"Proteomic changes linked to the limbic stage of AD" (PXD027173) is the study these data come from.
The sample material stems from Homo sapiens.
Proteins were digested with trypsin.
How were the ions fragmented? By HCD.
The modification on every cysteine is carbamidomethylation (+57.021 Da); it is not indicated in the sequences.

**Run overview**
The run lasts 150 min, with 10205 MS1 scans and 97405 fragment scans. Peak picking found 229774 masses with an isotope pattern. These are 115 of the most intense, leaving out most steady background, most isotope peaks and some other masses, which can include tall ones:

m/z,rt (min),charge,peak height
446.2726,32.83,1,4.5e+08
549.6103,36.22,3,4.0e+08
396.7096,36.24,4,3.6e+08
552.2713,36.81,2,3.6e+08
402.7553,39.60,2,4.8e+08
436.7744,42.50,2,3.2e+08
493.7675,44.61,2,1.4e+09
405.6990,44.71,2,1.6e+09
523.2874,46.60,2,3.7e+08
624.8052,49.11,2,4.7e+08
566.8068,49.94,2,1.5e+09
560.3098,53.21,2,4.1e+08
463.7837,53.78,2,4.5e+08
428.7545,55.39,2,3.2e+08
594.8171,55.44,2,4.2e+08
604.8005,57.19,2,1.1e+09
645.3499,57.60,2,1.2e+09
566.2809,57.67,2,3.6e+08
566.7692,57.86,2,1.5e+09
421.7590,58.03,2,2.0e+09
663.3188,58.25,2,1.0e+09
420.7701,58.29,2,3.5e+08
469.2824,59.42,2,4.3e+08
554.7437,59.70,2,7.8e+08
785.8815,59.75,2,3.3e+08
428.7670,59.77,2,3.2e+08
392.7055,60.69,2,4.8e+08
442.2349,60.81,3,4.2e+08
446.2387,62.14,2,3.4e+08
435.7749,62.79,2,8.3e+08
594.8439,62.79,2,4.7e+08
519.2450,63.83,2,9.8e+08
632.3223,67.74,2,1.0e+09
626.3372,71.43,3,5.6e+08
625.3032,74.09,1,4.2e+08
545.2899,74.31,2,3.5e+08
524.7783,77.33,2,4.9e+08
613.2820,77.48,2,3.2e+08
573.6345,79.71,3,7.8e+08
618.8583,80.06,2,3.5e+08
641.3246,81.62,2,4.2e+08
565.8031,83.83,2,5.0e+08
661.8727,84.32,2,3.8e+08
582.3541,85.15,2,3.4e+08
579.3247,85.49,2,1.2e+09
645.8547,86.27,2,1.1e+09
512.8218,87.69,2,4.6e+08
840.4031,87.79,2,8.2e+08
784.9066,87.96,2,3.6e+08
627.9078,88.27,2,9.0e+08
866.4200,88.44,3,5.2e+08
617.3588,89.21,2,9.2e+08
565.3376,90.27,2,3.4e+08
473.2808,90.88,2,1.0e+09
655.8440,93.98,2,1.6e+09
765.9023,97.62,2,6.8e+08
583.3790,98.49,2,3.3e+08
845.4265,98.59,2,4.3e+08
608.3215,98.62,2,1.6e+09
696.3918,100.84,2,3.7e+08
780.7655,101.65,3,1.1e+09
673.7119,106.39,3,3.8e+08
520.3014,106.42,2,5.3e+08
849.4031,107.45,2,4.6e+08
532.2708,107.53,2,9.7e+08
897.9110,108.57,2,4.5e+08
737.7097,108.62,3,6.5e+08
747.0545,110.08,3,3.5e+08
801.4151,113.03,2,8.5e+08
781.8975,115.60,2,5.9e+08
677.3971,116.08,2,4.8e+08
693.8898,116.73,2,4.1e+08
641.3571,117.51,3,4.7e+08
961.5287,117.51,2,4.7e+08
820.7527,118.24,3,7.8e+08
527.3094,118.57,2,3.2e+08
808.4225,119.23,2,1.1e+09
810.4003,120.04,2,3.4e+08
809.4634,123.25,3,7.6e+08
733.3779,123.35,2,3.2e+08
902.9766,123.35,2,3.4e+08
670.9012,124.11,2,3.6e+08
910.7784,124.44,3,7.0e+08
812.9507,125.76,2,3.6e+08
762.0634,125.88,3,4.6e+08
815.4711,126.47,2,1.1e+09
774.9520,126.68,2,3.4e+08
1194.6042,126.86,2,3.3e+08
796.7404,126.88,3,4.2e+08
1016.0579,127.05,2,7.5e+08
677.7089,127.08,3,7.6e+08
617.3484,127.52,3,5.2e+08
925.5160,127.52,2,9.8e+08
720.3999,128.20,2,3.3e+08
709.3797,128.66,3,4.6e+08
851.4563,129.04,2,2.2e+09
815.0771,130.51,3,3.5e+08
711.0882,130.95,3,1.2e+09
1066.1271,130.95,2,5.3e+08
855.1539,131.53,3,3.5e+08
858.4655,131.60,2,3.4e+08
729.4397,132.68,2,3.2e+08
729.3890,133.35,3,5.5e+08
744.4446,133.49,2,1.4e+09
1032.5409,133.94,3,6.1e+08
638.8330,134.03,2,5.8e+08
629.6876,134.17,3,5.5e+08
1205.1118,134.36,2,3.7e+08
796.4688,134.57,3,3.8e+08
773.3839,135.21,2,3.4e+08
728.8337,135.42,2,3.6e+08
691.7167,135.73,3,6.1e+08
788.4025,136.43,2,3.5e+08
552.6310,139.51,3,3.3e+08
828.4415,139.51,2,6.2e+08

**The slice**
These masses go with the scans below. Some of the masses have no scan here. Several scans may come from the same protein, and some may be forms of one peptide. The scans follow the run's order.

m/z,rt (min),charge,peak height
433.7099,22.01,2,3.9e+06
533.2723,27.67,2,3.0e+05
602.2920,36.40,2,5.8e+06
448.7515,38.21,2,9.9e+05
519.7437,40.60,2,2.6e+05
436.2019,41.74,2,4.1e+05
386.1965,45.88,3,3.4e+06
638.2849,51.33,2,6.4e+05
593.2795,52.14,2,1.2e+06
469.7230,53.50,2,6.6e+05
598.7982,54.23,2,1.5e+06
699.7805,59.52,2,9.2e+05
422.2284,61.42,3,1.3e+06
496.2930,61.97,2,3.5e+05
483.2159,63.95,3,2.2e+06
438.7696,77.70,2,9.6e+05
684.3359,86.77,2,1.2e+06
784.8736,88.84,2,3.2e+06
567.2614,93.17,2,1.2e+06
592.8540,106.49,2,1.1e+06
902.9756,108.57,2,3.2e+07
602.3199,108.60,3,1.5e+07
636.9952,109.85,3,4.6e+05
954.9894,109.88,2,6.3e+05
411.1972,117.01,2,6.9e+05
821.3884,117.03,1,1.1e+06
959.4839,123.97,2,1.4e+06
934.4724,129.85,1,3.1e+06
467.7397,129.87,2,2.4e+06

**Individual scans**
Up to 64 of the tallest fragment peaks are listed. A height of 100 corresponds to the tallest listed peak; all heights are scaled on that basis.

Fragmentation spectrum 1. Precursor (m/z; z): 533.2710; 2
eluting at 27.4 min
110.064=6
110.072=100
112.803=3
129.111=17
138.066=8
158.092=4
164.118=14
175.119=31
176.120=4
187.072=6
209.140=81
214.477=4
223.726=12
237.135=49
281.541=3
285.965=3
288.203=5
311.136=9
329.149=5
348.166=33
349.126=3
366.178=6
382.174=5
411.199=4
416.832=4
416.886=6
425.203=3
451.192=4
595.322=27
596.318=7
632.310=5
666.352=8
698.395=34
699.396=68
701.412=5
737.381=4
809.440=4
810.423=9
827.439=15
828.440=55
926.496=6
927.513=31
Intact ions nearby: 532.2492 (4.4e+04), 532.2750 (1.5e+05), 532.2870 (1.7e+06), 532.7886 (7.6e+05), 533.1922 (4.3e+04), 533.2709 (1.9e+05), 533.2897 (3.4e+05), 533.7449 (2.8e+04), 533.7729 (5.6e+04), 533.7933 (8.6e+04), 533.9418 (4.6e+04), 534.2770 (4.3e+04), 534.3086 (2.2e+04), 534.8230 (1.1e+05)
Peak identities: {"175.119": "y1", "595.322": "y5", "311.136": "b4-H2O", "666.352": "y6", "187.072": "b2", "329.149": "b4", "382.174": "b5-H2O", "737.381": "y7", "158.092": "y1-NH3"}
First choice: EGAAAAPPPER, probability 0.75
From: Endoplasmic reticulum metallopeptidase 1 (ERMP1, Q7Z2K6), if the peptide is right

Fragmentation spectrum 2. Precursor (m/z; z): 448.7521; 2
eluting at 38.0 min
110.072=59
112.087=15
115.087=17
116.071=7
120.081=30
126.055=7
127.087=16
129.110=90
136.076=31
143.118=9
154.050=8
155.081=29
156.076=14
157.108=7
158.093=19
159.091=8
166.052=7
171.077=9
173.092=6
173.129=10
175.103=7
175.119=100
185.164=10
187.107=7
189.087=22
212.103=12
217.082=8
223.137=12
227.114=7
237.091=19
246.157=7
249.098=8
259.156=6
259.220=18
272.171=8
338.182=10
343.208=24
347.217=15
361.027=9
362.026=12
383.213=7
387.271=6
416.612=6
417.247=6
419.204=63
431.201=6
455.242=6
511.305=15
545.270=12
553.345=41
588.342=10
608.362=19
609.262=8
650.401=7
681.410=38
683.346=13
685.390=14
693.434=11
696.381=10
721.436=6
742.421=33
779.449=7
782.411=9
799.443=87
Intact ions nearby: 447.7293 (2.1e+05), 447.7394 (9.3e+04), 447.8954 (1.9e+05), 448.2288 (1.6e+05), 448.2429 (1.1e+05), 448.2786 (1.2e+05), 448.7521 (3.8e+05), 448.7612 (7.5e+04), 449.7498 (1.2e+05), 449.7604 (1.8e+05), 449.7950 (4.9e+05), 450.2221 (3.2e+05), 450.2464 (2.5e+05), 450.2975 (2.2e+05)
Peak identities: {"175.119": "y1", "799.443": "y8", "742.421": "y7", "155.081": "b2", "158.093": "y1-NH3", "127.087": "a2", "112.087": "Imm-R-NH3", "212.103": "b3", "588.342": "y5", "782.411": "y8-NH3", "157.108": "y1-H2O", "387.271": "y3"}
First choice: PGGPSNVLR, probability 0.99
From: Vacuolar protein sorting-associated protein 53 homolog (VPS53, Q5VIR6)

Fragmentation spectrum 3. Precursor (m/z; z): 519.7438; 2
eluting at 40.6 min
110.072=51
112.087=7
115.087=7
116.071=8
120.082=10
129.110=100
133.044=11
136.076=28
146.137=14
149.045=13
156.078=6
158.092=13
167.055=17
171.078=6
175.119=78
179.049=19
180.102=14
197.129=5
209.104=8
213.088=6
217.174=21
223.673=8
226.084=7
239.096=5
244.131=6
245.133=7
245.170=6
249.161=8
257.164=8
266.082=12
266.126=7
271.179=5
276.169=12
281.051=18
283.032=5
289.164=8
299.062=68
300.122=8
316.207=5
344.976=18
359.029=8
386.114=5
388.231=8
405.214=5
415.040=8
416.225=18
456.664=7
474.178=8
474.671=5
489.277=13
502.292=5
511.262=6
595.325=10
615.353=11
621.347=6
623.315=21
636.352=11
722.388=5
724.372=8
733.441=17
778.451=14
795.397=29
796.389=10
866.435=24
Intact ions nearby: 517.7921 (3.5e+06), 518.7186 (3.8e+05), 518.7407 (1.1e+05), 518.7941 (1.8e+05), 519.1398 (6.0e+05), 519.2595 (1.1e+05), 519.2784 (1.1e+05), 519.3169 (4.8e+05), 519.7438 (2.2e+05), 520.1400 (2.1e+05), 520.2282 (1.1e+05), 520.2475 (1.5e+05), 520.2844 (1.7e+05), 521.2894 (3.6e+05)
Peak identities: {"175.119": "y1", "489.277": "y4", "158.092": "y1-NH3", "133.044": "Imm-C(cam)", "636.352": "y5", "120.082": "Imm-F", "796.389": "y6", "289.164": "y2", "388.231": "y3", "112.087": "Imm-R-NH3", "226.084": "b2-NH3", "386.114": "b3-NH3"}
First choice: QNCFTVNR, probability 0.99
From: Voltage-dependent R-type calcium channel subunit alpha-1E (CACNA1E, Q15878) (or a close relative)

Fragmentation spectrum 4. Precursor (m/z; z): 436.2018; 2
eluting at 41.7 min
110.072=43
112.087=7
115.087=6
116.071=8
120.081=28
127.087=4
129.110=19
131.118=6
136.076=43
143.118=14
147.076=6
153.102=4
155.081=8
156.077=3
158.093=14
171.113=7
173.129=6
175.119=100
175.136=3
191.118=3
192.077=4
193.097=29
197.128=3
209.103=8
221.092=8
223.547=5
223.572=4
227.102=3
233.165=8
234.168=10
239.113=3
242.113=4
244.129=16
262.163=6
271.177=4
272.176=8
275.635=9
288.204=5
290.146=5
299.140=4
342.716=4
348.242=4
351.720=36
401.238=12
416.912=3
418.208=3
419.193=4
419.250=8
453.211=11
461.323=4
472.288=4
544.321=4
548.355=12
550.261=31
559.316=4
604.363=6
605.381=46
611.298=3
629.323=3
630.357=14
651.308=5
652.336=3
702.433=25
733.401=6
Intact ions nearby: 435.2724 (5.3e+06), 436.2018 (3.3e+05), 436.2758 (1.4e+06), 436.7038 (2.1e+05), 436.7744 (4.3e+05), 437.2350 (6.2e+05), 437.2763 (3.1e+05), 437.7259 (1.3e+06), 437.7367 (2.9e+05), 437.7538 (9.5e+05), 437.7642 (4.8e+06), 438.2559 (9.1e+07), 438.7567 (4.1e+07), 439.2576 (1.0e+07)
Peak identities: {"175.119": "y1", "136.076": "Imm-Y", "550.261": "y4", "193.097": "a2", "158.093": "y1-NH3", "453.211": "y3", "275.635": "y4^2+", "221.092": "b2", "112.087": "Imm-R-NH3", "651.308": "y5", "290.146": "y2", "419.193": "b4"}
First choice: GYTPYDR, probability 0.95
From: V-type proton ATPase catalytic subunit A (ATP6V1A, P38606)

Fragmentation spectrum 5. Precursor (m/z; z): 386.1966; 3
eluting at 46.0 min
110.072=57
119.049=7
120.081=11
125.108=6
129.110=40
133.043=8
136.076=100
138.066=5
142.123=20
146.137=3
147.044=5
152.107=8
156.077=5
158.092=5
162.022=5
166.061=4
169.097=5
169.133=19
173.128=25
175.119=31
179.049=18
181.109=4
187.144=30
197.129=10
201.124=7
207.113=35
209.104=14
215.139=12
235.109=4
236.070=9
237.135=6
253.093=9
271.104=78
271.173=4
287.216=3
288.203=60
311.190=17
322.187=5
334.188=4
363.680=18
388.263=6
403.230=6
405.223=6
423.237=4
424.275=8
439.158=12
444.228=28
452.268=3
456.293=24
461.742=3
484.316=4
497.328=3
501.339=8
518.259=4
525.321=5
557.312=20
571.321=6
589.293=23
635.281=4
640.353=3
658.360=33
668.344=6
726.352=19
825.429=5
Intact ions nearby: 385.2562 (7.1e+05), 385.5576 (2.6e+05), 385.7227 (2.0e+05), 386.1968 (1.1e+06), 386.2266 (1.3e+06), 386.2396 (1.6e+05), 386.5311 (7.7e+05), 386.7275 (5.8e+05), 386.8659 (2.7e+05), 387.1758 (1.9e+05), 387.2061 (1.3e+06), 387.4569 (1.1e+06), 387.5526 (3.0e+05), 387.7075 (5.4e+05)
Peak identities: {"136.076": "Imm-Y", "288.203": "y2", "110.072": "Imm-H", "207.113": "a2", "175.119": "y1", "589.293": "y5", "726.352": "y6", "363.680": "y6^2+", "439.158": "int. HADD", "403.230": "y3", "405.223": "int. APVH", "825.429": "y7", "158.092": "y1-NH3", "271.173": "y2-NH3", "635.281": "int. PVHADD", "235.109": "b2", "518.259": "y4", "334.188": "int. PVH", "461.742": "y8^2+"}
First choice: YAPVHADDLR, probability 0.99
From: Solute carrier family 12 member 2 (SLC12A2, P55011)

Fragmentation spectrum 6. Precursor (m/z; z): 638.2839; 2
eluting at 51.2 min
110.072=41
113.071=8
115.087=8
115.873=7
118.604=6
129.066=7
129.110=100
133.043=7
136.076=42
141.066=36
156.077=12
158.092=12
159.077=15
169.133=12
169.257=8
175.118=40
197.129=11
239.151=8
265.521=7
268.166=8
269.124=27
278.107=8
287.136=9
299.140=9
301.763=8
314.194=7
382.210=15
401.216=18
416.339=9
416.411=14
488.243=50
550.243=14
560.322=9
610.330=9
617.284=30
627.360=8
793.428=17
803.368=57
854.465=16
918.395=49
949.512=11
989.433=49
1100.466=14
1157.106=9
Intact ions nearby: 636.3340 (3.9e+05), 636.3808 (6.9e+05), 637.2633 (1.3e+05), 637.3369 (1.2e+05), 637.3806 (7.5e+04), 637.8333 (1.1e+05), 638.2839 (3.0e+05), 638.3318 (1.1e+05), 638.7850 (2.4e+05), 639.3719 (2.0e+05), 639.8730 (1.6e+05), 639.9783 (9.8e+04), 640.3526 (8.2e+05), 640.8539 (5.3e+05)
Peak identities: {"803.368": "y6", "488.243": "y4", "918.395": "y7", "989.433": "y8", "175.118": "y1", "141.066": "b2-H2O", "617.284": "y5", "269.124": "b3-H2O", "401.216": "y3", "159.077": "b2", "1100.466": "y9-NH3", "550.243": "y9-H2O^2+", "158.092": "y1-NH3", "287.136": "b3"}
First choice: GTQADWESPER, probability 0.99
From: Voltage-dependent R-type calcium channel subunit alpha-1E (CACNA1E, Q15878)

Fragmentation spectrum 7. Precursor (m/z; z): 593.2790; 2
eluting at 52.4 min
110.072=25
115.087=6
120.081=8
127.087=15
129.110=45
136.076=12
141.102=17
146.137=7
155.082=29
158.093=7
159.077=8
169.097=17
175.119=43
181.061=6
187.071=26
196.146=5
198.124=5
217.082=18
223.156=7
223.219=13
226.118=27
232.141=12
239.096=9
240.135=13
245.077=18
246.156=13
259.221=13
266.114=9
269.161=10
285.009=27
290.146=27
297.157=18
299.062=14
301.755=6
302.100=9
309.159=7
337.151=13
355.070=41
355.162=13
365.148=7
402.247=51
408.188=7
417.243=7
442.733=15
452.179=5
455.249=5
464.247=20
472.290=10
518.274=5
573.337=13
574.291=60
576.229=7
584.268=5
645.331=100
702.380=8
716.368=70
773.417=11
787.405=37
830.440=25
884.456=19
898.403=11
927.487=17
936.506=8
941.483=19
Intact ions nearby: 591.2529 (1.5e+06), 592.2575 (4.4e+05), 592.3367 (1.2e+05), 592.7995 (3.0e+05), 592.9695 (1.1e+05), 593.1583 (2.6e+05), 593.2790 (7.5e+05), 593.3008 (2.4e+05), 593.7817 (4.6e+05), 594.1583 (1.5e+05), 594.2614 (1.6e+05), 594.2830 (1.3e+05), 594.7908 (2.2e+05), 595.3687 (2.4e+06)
Peak identities: {"645.331": "y7", "716.368": "y8", "574.291": "y6", "402.247": "y4", "175.119": "y1", "787.405": "y9", "155.082": "int. GP", "226.118": "int. GPA", "187.071": "int. EG", "884.456": "y10", "941.483": "y11", "245.077": "b2", "297.157": "int. GPAA", "217.082": "a2", "141.102": "int. PA-CO", "169.097": "int. PA", "127.087": "int. GP-CO", "442.733": "y10^2+", "355.162": "int. EGPA", "240.135": "int. PAA", "232.141": "y2", "302.100": "b3", "159.077": "int. EG-CO", "158.093": "y1-NH3", "452.179": "b5-H2O", "584.268": "precursor-H2O^2+"}
First choice: DEGPAAAGDGLGR, probability 0.99
From: Solute carrier family 12 member 2 (SLC12A2, P55011)

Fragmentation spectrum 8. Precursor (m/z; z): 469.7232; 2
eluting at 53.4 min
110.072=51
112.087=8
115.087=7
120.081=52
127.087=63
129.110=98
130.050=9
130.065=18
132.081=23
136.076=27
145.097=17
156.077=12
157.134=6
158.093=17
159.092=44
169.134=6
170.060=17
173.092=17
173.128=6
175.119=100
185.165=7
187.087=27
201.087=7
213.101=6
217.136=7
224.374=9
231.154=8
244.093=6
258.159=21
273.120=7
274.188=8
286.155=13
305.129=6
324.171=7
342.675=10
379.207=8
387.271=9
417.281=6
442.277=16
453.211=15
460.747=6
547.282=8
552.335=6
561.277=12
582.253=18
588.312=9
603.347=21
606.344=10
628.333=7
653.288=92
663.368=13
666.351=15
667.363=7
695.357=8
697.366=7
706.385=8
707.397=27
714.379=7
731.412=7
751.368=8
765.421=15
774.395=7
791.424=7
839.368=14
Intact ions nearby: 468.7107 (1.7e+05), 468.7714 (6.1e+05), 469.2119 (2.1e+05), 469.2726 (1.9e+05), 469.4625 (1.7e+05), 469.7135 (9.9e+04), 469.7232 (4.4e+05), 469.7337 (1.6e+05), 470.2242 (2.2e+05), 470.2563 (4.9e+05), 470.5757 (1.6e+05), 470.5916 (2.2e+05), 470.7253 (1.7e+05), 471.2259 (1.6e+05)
Peak identities: {"175.119": "y1", "653.288": "y5", "159.092": "Imm-W", "136.076": "Imm-Y", "258.159": "a2", "582.253": "y4", "158.093": "y1-NH3", "453.211": "y3", "839.368": "y6", "286.155": "b2", "112.087": "Imm-R-NH3", "273.120": "y2-NH3"}
First choice: VWAEYDR, probability 0.99
From: Voltage-dependent R-type calcium channel subunit alpha-1E (CACNA1E, Q15878)

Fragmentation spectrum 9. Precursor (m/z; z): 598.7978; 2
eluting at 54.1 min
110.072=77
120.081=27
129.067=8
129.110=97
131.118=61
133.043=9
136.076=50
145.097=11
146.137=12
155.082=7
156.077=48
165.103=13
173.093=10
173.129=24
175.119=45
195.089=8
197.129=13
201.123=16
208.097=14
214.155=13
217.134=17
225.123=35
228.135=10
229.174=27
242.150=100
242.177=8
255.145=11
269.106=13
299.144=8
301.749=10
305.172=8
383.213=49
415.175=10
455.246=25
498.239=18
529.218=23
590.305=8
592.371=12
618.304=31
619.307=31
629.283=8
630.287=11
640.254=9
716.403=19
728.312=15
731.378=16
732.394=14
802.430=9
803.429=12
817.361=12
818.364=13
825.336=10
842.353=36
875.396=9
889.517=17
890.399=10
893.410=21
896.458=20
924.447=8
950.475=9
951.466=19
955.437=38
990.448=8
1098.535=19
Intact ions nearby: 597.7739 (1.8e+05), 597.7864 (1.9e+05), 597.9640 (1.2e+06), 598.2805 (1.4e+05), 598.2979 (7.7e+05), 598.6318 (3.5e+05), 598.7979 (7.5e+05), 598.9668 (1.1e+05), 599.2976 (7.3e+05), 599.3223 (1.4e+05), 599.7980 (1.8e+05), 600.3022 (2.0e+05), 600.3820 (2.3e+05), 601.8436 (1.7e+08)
Peak identities: {"242.150": "b2", "110.072": "Imm-H", "156.077": "y1", "955.437": "y8", "842.353": "y7", "225.123": "b2-NH3", "529.218": "y4", "728.312": "y6", "214.155": "a2", "255.145": "y2", "825.336": "y7-NH3", "415.175": "y3", "133.043": "Imm-C(cam)", "640.254": "y5-NH3"}
First choice: LQINAQNCVH, probability 0.99
From: Electron transfer flavoprotein-ubiquinone oxidoreductase, mitochondrial (ETFDH, Q16134)

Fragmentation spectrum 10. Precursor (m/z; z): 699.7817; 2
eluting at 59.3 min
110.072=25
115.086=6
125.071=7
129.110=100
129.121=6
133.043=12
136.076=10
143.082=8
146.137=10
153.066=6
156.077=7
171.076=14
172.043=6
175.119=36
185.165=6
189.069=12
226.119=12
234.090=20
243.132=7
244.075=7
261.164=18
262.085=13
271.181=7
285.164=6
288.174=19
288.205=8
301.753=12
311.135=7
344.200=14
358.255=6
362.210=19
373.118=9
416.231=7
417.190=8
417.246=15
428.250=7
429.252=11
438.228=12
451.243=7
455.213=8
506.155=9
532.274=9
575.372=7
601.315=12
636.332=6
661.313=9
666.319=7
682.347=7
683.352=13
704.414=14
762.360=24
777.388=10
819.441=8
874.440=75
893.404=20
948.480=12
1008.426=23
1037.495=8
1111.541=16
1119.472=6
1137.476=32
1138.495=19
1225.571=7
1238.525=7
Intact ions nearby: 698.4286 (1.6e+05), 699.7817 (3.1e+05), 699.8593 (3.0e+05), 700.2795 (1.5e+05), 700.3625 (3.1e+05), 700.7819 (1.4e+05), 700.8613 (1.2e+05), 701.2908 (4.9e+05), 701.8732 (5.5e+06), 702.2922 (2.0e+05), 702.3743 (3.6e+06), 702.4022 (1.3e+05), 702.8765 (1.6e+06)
Peak identities: {"175.119": "y1", "1137.476": "y9", "762.360": "y6", "1008.426": "y8", "893.404": "y7", "234.090": "a2", "417.246": "y3", "262.085": "b2", "133.043": "a1", "532.274": "y4", "373.118": "b3-H2O", "661.313": "y5", "506.155": "b4", "288.205": "y2", "244.075": "b2-H2O", "271.181": "y2-NH3", "1238.525": "y10", "1119.472": "y9-H2O"}
First choice: CTEDMTEDELR, probability 0.99
From: TAR DNA-binding protein 43 (TARDBP, Q13148)

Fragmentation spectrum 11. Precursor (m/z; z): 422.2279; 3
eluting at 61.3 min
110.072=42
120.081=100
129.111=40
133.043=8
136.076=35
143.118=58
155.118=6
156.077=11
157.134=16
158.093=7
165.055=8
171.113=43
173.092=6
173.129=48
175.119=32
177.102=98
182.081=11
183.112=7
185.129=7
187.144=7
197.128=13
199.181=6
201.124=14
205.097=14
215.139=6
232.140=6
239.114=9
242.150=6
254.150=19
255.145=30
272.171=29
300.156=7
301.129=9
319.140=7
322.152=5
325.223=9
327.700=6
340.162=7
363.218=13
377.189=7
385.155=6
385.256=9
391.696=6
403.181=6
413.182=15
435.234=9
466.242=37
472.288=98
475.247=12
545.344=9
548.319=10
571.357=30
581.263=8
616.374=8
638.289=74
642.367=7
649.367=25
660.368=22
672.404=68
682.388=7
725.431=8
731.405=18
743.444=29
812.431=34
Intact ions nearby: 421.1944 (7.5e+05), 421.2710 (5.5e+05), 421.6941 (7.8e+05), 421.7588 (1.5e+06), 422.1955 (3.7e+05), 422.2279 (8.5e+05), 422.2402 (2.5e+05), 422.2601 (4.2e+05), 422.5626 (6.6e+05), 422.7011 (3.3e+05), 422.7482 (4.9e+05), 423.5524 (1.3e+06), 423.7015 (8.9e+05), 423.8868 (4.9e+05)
Peak identities: {"110.072": "Imm-H", "466.242": "y7-H2O^2+", "136.076": "Imm-Y", "812.431": "y6", "175.119": "y1", "255.145": "y2-NH3", "272.171": "y2", "649.367": "y5", "197.128": "b2-H2O", "475.247": "y7^2+", "548.319": "y4", "435.234": "y3", "158.093": "y1-NH3", "340.162": "int. TTH", "187.144": "a2", "215.139": "b2", "322.152": "int. TTH-H2O"}
First choice: ITTHYTIYPR, probability 0.99
From: Electron transfer flavoprotein-ubiquinone oxidoreductase, mitochondrial (ETFDH, Q16134)

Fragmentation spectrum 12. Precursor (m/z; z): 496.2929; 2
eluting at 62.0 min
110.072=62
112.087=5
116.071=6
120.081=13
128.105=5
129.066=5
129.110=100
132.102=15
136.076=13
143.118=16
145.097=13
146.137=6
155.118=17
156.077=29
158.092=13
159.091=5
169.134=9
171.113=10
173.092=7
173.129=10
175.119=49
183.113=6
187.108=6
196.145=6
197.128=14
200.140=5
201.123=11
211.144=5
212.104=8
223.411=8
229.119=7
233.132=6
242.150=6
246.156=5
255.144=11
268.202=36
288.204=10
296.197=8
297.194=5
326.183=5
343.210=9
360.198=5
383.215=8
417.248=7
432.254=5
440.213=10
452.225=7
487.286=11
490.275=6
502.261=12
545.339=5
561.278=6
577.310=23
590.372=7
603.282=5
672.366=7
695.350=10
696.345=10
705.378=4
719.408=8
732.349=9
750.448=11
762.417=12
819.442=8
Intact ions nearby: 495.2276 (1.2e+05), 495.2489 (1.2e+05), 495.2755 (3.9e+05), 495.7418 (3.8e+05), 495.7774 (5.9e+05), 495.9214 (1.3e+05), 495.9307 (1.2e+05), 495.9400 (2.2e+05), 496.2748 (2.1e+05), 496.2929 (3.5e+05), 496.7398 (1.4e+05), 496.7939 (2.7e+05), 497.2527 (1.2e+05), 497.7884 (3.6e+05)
Peak identities: none made
First choice: unassigned

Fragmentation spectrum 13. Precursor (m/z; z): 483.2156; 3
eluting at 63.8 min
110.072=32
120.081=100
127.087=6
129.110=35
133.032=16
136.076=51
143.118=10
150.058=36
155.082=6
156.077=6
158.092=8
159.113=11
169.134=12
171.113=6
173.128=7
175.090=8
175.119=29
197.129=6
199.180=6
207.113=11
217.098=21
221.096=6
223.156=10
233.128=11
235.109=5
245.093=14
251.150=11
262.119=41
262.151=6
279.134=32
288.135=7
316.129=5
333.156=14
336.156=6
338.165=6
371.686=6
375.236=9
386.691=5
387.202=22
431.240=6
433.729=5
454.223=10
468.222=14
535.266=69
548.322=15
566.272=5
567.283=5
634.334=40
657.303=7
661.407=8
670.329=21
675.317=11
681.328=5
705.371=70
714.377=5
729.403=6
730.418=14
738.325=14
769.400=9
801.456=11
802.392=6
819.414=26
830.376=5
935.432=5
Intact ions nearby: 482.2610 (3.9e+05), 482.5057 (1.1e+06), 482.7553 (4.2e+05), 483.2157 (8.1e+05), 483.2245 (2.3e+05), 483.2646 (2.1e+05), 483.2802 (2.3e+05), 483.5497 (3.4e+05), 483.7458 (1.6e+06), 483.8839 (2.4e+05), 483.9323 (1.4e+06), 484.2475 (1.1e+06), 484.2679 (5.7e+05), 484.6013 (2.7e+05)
Peak identities: {"136.076": "Imm-Y", "150.058": "y1", "110.072": "Imm-H", "468.222": "b8^2+", "675.317": "b6", "251.150": "b2", "223.156": "a2", "657.303": "b6-H2O", "221.096": "y2", "338.165": "b6^2+", "386.691": "b7^2+", "935.432": "b8"}
First choice: HLAEHSPYYEAM, probability 0.80
From: Heat shock protein 75 kDa, mitochondrial (TRAP1, Q12931), if the peptide is right

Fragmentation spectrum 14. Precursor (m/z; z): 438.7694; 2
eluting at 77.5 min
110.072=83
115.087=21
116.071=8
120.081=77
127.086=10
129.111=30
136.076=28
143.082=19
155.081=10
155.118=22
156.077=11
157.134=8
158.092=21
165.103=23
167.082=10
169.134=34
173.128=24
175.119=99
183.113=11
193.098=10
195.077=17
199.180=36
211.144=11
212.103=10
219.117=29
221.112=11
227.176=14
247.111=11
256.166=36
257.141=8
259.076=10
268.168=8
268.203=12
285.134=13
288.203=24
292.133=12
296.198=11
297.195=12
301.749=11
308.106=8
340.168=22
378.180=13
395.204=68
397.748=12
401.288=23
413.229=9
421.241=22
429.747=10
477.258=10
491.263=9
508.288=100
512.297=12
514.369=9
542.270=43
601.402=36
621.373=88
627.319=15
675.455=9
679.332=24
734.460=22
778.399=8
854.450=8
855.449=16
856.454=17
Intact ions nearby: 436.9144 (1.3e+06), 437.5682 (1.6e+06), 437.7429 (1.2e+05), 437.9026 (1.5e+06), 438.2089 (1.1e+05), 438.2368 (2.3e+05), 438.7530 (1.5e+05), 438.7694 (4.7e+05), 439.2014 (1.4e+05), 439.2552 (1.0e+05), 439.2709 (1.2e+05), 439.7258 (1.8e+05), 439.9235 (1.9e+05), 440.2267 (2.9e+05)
Peak identities: {"508.288": "y4", "175.119": "y1", "621.373": "y5", "395.204": "y3", "256.166": "b3", "136.076": "Imm-Y", "734.460": "y6", "115.087": "a2", "158.092": "y1-NH3", "143.082": "b2", "378.180": "y3-NH3", "491.263": "y4-NH3"}
First choice: AAIILGYR, probability 0.99
From: UPF0606 protein KIAA1549 (KIAA1549, Q9HCM3)

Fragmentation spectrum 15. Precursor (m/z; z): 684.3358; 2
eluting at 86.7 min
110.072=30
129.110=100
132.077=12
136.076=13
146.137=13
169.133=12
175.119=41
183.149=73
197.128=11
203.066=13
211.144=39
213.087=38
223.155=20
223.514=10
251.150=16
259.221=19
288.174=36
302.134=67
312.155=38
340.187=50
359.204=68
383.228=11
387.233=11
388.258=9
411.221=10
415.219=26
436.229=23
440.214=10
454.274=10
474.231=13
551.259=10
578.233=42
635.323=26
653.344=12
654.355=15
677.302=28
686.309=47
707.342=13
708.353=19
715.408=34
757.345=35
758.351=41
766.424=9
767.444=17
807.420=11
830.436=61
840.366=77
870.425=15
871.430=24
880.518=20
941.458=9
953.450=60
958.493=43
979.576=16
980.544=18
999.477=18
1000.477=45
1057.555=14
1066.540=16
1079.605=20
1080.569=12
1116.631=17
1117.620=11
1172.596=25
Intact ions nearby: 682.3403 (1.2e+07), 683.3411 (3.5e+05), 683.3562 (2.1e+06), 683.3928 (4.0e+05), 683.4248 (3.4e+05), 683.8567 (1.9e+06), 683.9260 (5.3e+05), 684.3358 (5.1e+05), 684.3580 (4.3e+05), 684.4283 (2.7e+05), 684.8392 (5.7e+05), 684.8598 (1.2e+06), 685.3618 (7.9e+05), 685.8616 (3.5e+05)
Peak identities: {"840.366": "y7", "302.134": "b3", "953.450": "y8", "578.233": "y5", "175.119": "y1", "677.302": "y6", "415.219": "b4", "1066.540": "y9", "136.076": "Imm-Y", "203.066": "b2"}
First choice: SDVIIYVGCGER, probability 0.99
From: V-type proton ATPase catalytic subunit A (ATP6V1A, P38606)

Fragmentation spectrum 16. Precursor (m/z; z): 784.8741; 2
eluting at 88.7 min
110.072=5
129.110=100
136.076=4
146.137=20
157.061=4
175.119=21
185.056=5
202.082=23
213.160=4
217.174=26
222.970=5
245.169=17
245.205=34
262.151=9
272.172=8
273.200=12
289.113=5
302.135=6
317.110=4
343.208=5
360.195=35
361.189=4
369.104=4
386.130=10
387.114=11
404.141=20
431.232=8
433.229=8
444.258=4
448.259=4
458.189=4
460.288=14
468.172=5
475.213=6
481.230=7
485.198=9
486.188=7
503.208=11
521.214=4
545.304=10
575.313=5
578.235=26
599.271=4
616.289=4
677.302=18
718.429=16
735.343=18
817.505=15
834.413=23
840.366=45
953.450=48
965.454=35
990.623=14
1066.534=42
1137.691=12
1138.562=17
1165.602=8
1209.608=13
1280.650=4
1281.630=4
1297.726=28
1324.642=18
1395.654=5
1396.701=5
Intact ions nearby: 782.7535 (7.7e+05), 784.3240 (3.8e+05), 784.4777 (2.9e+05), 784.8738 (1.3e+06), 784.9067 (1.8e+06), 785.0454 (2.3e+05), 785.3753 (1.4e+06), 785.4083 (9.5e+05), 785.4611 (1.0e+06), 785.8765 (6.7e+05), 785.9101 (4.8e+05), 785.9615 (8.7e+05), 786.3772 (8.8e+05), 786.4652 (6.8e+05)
Compared with scan 15, the neutral mass is about 201.08 Da heavier. Recurring here: scan 15's y1, y5, y6, y7, y8 and y9. Shifted by that mass: scan 15's b2 to 404.141 (b4 here), b3 to 503.208 (b5 here), b4 to 616.289 (b6 here).
Peak identities: {"953.450": "y8", "840.366": "y7", "1066.534": "y9", "578.235": "y5", "202.082": "b2", "175.119": "y1", "404.141": "b4", "677.302": "y6", "503.208": "b5", "387.114": "b4-NH3", "386.130": "b4-H2O", "485.198": "b5-H2O", "1165.602": "y10", "475.213": "a5", "302.135": "int. SDV", "289.113": "b3", "185.056": "b2-NH3", "616.289": "b6", "599.271": "b6-NH3", "521.214": "y4", "136.076": "Imm-Y", "317.110": "int. NSD"}
First choice: SNSDVIIYVGCGER, probability 0.99
From: V-type proton ATPase catalytic subunit A (ATP6V1A, P38606)

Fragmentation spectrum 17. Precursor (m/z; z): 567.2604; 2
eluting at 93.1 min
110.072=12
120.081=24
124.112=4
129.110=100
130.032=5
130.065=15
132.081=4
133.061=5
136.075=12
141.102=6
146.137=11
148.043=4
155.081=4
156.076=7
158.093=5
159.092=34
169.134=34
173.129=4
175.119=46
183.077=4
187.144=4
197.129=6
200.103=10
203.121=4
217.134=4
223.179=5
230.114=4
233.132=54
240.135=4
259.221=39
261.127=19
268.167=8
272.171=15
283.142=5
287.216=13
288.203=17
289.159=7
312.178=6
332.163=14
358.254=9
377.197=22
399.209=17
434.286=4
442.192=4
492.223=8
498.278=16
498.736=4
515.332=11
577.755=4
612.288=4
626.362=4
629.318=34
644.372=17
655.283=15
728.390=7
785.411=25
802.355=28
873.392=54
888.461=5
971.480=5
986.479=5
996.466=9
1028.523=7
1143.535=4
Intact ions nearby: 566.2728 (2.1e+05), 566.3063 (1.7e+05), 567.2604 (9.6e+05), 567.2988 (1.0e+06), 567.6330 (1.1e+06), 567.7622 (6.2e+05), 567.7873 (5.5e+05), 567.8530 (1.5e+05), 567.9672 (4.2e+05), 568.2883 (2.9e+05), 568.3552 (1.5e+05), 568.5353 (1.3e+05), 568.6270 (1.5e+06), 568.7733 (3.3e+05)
Peak identities: {"233.132": "a2", "873.392": "y7", "175.119": "y1", "802.355": "y6", "120.081": "Imm-F", "377.197": "y3", "261.127": "b2", "655.283": "y5", "332.163": "b3", "136.075": "Imm-Y", "492.223": "y4", "268.167": "b3-CH4SO", "197.129": "b2-CH4SO", "158.093": "y1-NH3", "986.479": "y8"}
First choice: M[Oxidation]IAFYDMAR, probability 0.99
From: V-type proton ATPase catalytic subunit A (ATP6V1A, P38606)

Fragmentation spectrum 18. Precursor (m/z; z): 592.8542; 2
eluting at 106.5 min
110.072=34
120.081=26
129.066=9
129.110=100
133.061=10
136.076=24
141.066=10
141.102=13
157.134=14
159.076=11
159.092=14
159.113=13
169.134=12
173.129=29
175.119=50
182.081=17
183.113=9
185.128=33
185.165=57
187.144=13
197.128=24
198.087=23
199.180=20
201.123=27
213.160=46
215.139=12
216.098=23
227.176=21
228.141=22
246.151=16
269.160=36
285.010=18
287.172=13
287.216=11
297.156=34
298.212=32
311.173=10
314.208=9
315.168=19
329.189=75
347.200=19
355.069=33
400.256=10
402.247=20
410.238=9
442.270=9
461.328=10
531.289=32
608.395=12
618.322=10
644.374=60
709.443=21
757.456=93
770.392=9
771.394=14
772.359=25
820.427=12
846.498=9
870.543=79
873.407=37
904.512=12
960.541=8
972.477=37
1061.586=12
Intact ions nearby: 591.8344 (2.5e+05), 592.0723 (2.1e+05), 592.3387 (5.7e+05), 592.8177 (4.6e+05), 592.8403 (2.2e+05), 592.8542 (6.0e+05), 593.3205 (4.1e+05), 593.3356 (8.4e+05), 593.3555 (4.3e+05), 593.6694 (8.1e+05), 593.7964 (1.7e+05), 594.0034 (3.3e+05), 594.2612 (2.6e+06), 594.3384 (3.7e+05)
Peak identities: {"757.456": "y6", "870.543": "y7", "644.374": "y5", "175.119": "y1", "297.156": "b4-H2O", "531.289": "y4", "198.087": "b3-H2O", "216.098": "b3", "402.247": "y3", "315.168": "b4", "287.172": "a4", "129.066": "b2", "410.238": "b5-H2O"}
First choice: AGSVILLENLR, probability 0.99
From: Phosphoglycerate kinase 1 (PGK1, P00558)

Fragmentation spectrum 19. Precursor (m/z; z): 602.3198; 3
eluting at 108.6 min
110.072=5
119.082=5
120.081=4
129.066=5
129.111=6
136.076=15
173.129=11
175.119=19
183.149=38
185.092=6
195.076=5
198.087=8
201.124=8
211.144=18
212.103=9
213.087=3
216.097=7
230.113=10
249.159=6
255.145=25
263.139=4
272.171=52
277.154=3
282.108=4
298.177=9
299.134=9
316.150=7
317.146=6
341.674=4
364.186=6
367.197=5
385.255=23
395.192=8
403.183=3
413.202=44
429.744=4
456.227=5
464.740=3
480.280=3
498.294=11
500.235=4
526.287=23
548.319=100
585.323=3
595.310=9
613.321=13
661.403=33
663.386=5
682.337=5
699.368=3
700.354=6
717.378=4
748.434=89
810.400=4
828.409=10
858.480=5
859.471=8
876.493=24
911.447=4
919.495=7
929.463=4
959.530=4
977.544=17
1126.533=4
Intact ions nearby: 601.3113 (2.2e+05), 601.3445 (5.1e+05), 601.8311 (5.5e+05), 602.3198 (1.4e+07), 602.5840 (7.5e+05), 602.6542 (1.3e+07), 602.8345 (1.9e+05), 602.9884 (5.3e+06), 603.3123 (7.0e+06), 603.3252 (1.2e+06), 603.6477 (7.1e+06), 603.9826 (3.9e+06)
Peak identities: {"548.319": "y4", "748.434": "y6", "272.171": "y2", "413.202": "b4", "183.149": "a2", "661.403": "y5", "255.145": "y2-NH3", "876.493": "y7", "385.255": "y3", "526.287": "b5", "175.119": "y1", "211.144": "b2", "977.544": "y8", "136.076": "Imm-Y", "613.321": "b6", "173.129": "int. LS-CO", "498.294": "a5", "230.113": "int. QT", "828.409": "b8", "299.134": "int. SQT-H2O", "212.103": "int. QT-H2O", "595.310": "b6-H2O", "298.177": "b3", "859.471": "y7-NH3", "201.124": "int. LS", "395.192": "b4-H2O", "198.087": "int. SQ-H2O", "316.150": "int. LSD", "216.097": "int. SQ", "700.354": "b7", "317.146": "int. SQT", "364.186": "int. SIY", "249.159": "int. IY-CO", "858.480": "y7-H2O", "682.337": "b7-H2O", "959.530": "y8-H2O", "911.447": "b9-H2O", "1126.533": "b11-H2O", "810.400": "b8-H2O", "429.744": "y7-H2O^2+", "929.463": "b9", "403.183": "int. SDIS", "585.323": "a6", "277.154": "int. IY"}
First choice: PLSDISSQTQSIYIPR, probability 0.99
From: V-type proton ATPase catalytic subunit A (ATP6V1A, P38606)

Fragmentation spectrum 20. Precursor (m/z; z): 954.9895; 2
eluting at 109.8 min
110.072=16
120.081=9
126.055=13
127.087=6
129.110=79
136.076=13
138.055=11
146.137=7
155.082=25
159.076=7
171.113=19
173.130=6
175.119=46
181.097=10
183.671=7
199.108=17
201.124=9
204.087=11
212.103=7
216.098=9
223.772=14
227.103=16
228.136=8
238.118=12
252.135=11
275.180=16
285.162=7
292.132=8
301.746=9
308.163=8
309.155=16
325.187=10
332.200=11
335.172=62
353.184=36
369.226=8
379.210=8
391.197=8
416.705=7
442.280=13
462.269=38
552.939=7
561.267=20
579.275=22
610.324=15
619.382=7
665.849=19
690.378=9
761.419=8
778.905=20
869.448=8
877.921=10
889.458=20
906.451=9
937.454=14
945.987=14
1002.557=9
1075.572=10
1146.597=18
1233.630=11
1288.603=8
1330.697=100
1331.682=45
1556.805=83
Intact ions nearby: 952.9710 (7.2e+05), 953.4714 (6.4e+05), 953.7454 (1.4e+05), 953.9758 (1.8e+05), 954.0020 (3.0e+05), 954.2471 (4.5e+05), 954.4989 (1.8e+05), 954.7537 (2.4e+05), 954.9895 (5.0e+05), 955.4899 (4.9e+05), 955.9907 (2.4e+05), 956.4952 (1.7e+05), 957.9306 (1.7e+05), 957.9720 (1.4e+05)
Peak identities: {"1330.697": "y14", "1556.805": "y16", "335.172": "b4-H2O", "175.119": "y1", "462.269": "y4", "353.184": "b4", "155.082": "b2", "579.275": "b6", "561.267": "b6-H2O", "889.458": "y9", "778.905": "y16^2+", "171.113": "int. LG", "665.849": "y14^2+", "1146.597": "y12", "199.108": "int. PT", "227.103": "int. PE", "945.987": "precursor-H2O^2+", "252.135": "b3", "1233.630": "y13", "325.187": "a4", "181.097": "int. PT-H2O", "690.378": "y6", "906.451": "y19^2+", "1002.557": "y10", "201.124": "int. SL", "869.448": "y18-NH3^2+", "761.419": "y7", "127.087": "a2", "173.130": "int. SL-CO"}
First choice: PGPTPEPSGSLGAALDSSLR, probability 0.99
From: Tetratricopeptide repeat protein 9B (TTC9B, Q8N6N2)

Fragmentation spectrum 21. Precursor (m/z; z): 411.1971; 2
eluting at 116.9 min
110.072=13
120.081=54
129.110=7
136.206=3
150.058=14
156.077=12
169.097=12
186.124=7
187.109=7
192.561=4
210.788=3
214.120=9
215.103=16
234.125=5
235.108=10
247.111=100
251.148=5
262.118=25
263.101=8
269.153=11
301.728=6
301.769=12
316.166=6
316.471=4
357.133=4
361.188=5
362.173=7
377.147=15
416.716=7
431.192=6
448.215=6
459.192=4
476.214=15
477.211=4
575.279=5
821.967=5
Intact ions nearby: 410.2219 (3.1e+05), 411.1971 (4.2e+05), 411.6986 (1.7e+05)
Peak identities: {"247.111": "y2", "120.081": "Imm-F", "262.118": "int. FN", "215.103": "b2", "377.147": "int. DFN", "476.214": "b4", "150.058": "y1", "235.108": "int. DF-CO", "214.120": "int. NV", "263.101": "int. DF", "187.109": "a2", "362.173": "b3", "186.124": "int. NV-CO", "234.125": "int. FN-CO", "575.279": "b5", "361.188": "int. FNV", "459.192": "b4-NH3"}
First choice: VDFNVPM, probability 0.98
From: Phosphoglycerate kinase 1 (PGK1, P00558) (or a close relative)

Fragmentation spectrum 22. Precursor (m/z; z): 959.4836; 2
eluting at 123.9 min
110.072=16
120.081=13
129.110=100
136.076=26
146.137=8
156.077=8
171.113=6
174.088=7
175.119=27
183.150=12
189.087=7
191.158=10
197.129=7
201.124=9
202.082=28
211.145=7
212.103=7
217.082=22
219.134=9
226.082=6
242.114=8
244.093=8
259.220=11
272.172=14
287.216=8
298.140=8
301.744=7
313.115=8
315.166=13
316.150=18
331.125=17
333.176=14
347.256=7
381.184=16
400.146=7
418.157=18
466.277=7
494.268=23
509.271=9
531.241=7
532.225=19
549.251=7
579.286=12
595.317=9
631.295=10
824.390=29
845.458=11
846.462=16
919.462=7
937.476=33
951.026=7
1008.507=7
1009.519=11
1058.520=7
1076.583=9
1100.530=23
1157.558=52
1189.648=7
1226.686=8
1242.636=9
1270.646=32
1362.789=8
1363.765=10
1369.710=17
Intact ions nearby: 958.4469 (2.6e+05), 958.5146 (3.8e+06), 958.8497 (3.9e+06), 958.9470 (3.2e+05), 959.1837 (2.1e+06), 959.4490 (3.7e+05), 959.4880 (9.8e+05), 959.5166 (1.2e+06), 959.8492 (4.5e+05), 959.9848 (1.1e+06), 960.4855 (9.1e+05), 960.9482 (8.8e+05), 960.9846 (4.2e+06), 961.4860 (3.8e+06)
Peak identities: {"1157.558": "b12", "937.476": "b10", "1270.646": "b13", "824.390": "b9", "202.082": "int. NS", "136.076": "Imm-Y", "494.268": "b5", "1100.530": "b11", "217.082": "int. SE", "532.225": "y5-NH3", "316.150": "y3-NH3", "418.157": "int. SENS", "1369.710": "b14", "331.125": "int. SEN", "381.184": "b4", "110.072": "Imm-H", "333.176": "y3", "315.166": "y3-H2O", "579.286": "b12^2+", "631.295": "y6-NH3", "201.124": "y2-H2O", "595.317": "b6", "1076.583": "y10-H2O", "219.134": "y2", "244.093": "int. EN", "313.115": "int. SEN-H2O", "919.462": "b10-H2O", "174.088": "int. NS-CO", "531.241": "y5-H2O", "189.087": "int. SE-CO", "549.251": "y5", "466.277": "a5", "171.113": "int. GI", "226.082": "int. EN-H2O"}
First choice: VGSHITGGDIYGIVSENSL, probability 0.99
From: V-type proton ATPase catalytic subunit A (ATP6V1A, P38606)

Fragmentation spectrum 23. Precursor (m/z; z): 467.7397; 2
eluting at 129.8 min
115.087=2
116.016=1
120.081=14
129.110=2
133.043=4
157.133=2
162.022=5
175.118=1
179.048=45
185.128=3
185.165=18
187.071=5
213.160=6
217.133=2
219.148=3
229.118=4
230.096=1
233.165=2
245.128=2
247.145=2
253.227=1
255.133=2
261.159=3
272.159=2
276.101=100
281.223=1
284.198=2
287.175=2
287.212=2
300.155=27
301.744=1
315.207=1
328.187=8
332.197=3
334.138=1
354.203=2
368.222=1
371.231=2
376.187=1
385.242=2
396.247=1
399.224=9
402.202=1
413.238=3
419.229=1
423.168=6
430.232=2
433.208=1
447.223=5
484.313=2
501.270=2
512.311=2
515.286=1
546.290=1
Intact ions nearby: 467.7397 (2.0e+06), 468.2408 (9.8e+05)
Peak identities: {"276.101": "y2", "179.048": "y1", "300.155": "int. LDA", "185.165": "a2", "120.081": "Imm-F", "399.224": "b4", "328.187": "b3", "213.160": "b2", "423.168": "y3", "187.071": "int. DA", "447.223": "int. DALF", "133.043": "Imm-C(cam)", "229.118": "int. LD", "185.128": "int. AL", "413.238": "int. LDAL", "332.197": "int. ALF", "261.159": "int. LF", "245.128": "int. FP", "157.133": "int. AL-CO", "512.311": "b5", "371.231": "a4", "233.165": "int. LF-CO", "217.133": "int. FP-CO", "484.313": "a5"}
First choice: VLDALFPC, probability 0.98
From: V-type proton ATPase catalytic subunit A (ATP6V1A, P38606)

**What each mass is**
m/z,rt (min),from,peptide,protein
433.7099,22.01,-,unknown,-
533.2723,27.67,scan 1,EGAAAAPPPER (uncertain),"ERMP1, if the peptide is right"
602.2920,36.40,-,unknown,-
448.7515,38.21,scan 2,PGGPSNVLR,VPS53
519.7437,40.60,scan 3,QNCFTVNR,CACNA1E (or a close relative)
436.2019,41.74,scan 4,GYTPYDR,ATP6V1A
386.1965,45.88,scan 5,YAPVHADDLR,SLC12A2
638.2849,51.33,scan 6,GTQADWESPER,CACNA1E
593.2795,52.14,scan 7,DEGPAAAGDGLGR,SLC12A2
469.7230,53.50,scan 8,VWAEYDR,CACNA1E
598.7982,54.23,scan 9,LQINAQNCVH,ETFDH
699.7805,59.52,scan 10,CTEDMTEDELR,TARDBP
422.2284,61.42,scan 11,ITTHYTIYPR,ETFDH
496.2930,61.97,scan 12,unknown,-
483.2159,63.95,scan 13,HLAEHSPYYEAM (uncertain),"TRAP1, if the peptide is right"
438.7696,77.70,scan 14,AAIILGYR,KIAA1549
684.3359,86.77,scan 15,SDVIIYVGCGER,ATP6V1A
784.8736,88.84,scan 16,SNSDVIIYVGCGER,ATP6V1A
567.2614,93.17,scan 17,M[Oxidation]IAFYDMAR,ATP6V1A
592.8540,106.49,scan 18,AGSVILLENLR,PGK1
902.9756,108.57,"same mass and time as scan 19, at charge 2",PLSDISSQTQSIYIPR,ATP6V1A
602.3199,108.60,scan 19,PLSDISSQTQSIYIPR,ATP6V1A
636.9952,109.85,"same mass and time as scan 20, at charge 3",PGPTPEPSGSLGAALDSSLR,TTC9B
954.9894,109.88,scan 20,PGPTPEPSGSLGAALDSSLR,TTC9B
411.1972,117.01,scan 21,VDFNVPM,PGK1 (or a close relative)
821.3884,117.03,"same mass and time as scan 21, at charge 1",VDFNVPM,PGK1 (or a close relative)
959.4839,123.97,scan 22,VGSHITGGDIYGIVSENSL,ATP6V1A
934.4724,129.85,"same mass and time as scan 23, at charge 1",VLDALFPC,ATP6V1A
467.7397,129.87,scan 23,VLDALFPC,ATP6V1A

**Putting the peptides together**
- Scans 3, 6 and 8: 3 peptides of Voltage-dependent R-type calcium channel subunit alpha-1E (CACNA1E, Q15878). These scans cover residues 60-67, 1747-1753 and 2106-2116 of its 2313 residues. 1 of the peptides could also come from a close relative.
- Scans 4, 15, 16, 17, 19, 22 and 23: 7 peptides of V-type proton ATPase catalytic subunit A (ATP6V1A, P38606). These scans cover residues 105-120, 143-161, 233-240, 267-280, 524-530 and 544-552 of its 617 residues.
- Scans 5 and 7: 2 peptides of Solute carrier family 12 member 2 (SLC12A2, P55011). These scans cover residues 58-70 and 855-864 of its 1212 residues.
- Scans 9 and 11: 2 peptides of Electron transfer flavoprotein-ubiquinone oxidoreductase, mitochondrial (ETFDH, Q16134). These scans cover residues 42-51 and 579-588 of its 617 residues.
- Scans 18 and 21: 2 peptides of Phosphoglycerate kinase 1 (PGK1, P00558). These scans cover residues 23-29 and 113-123 of its 417 residues. 1 of the peptides could also come from a close relative.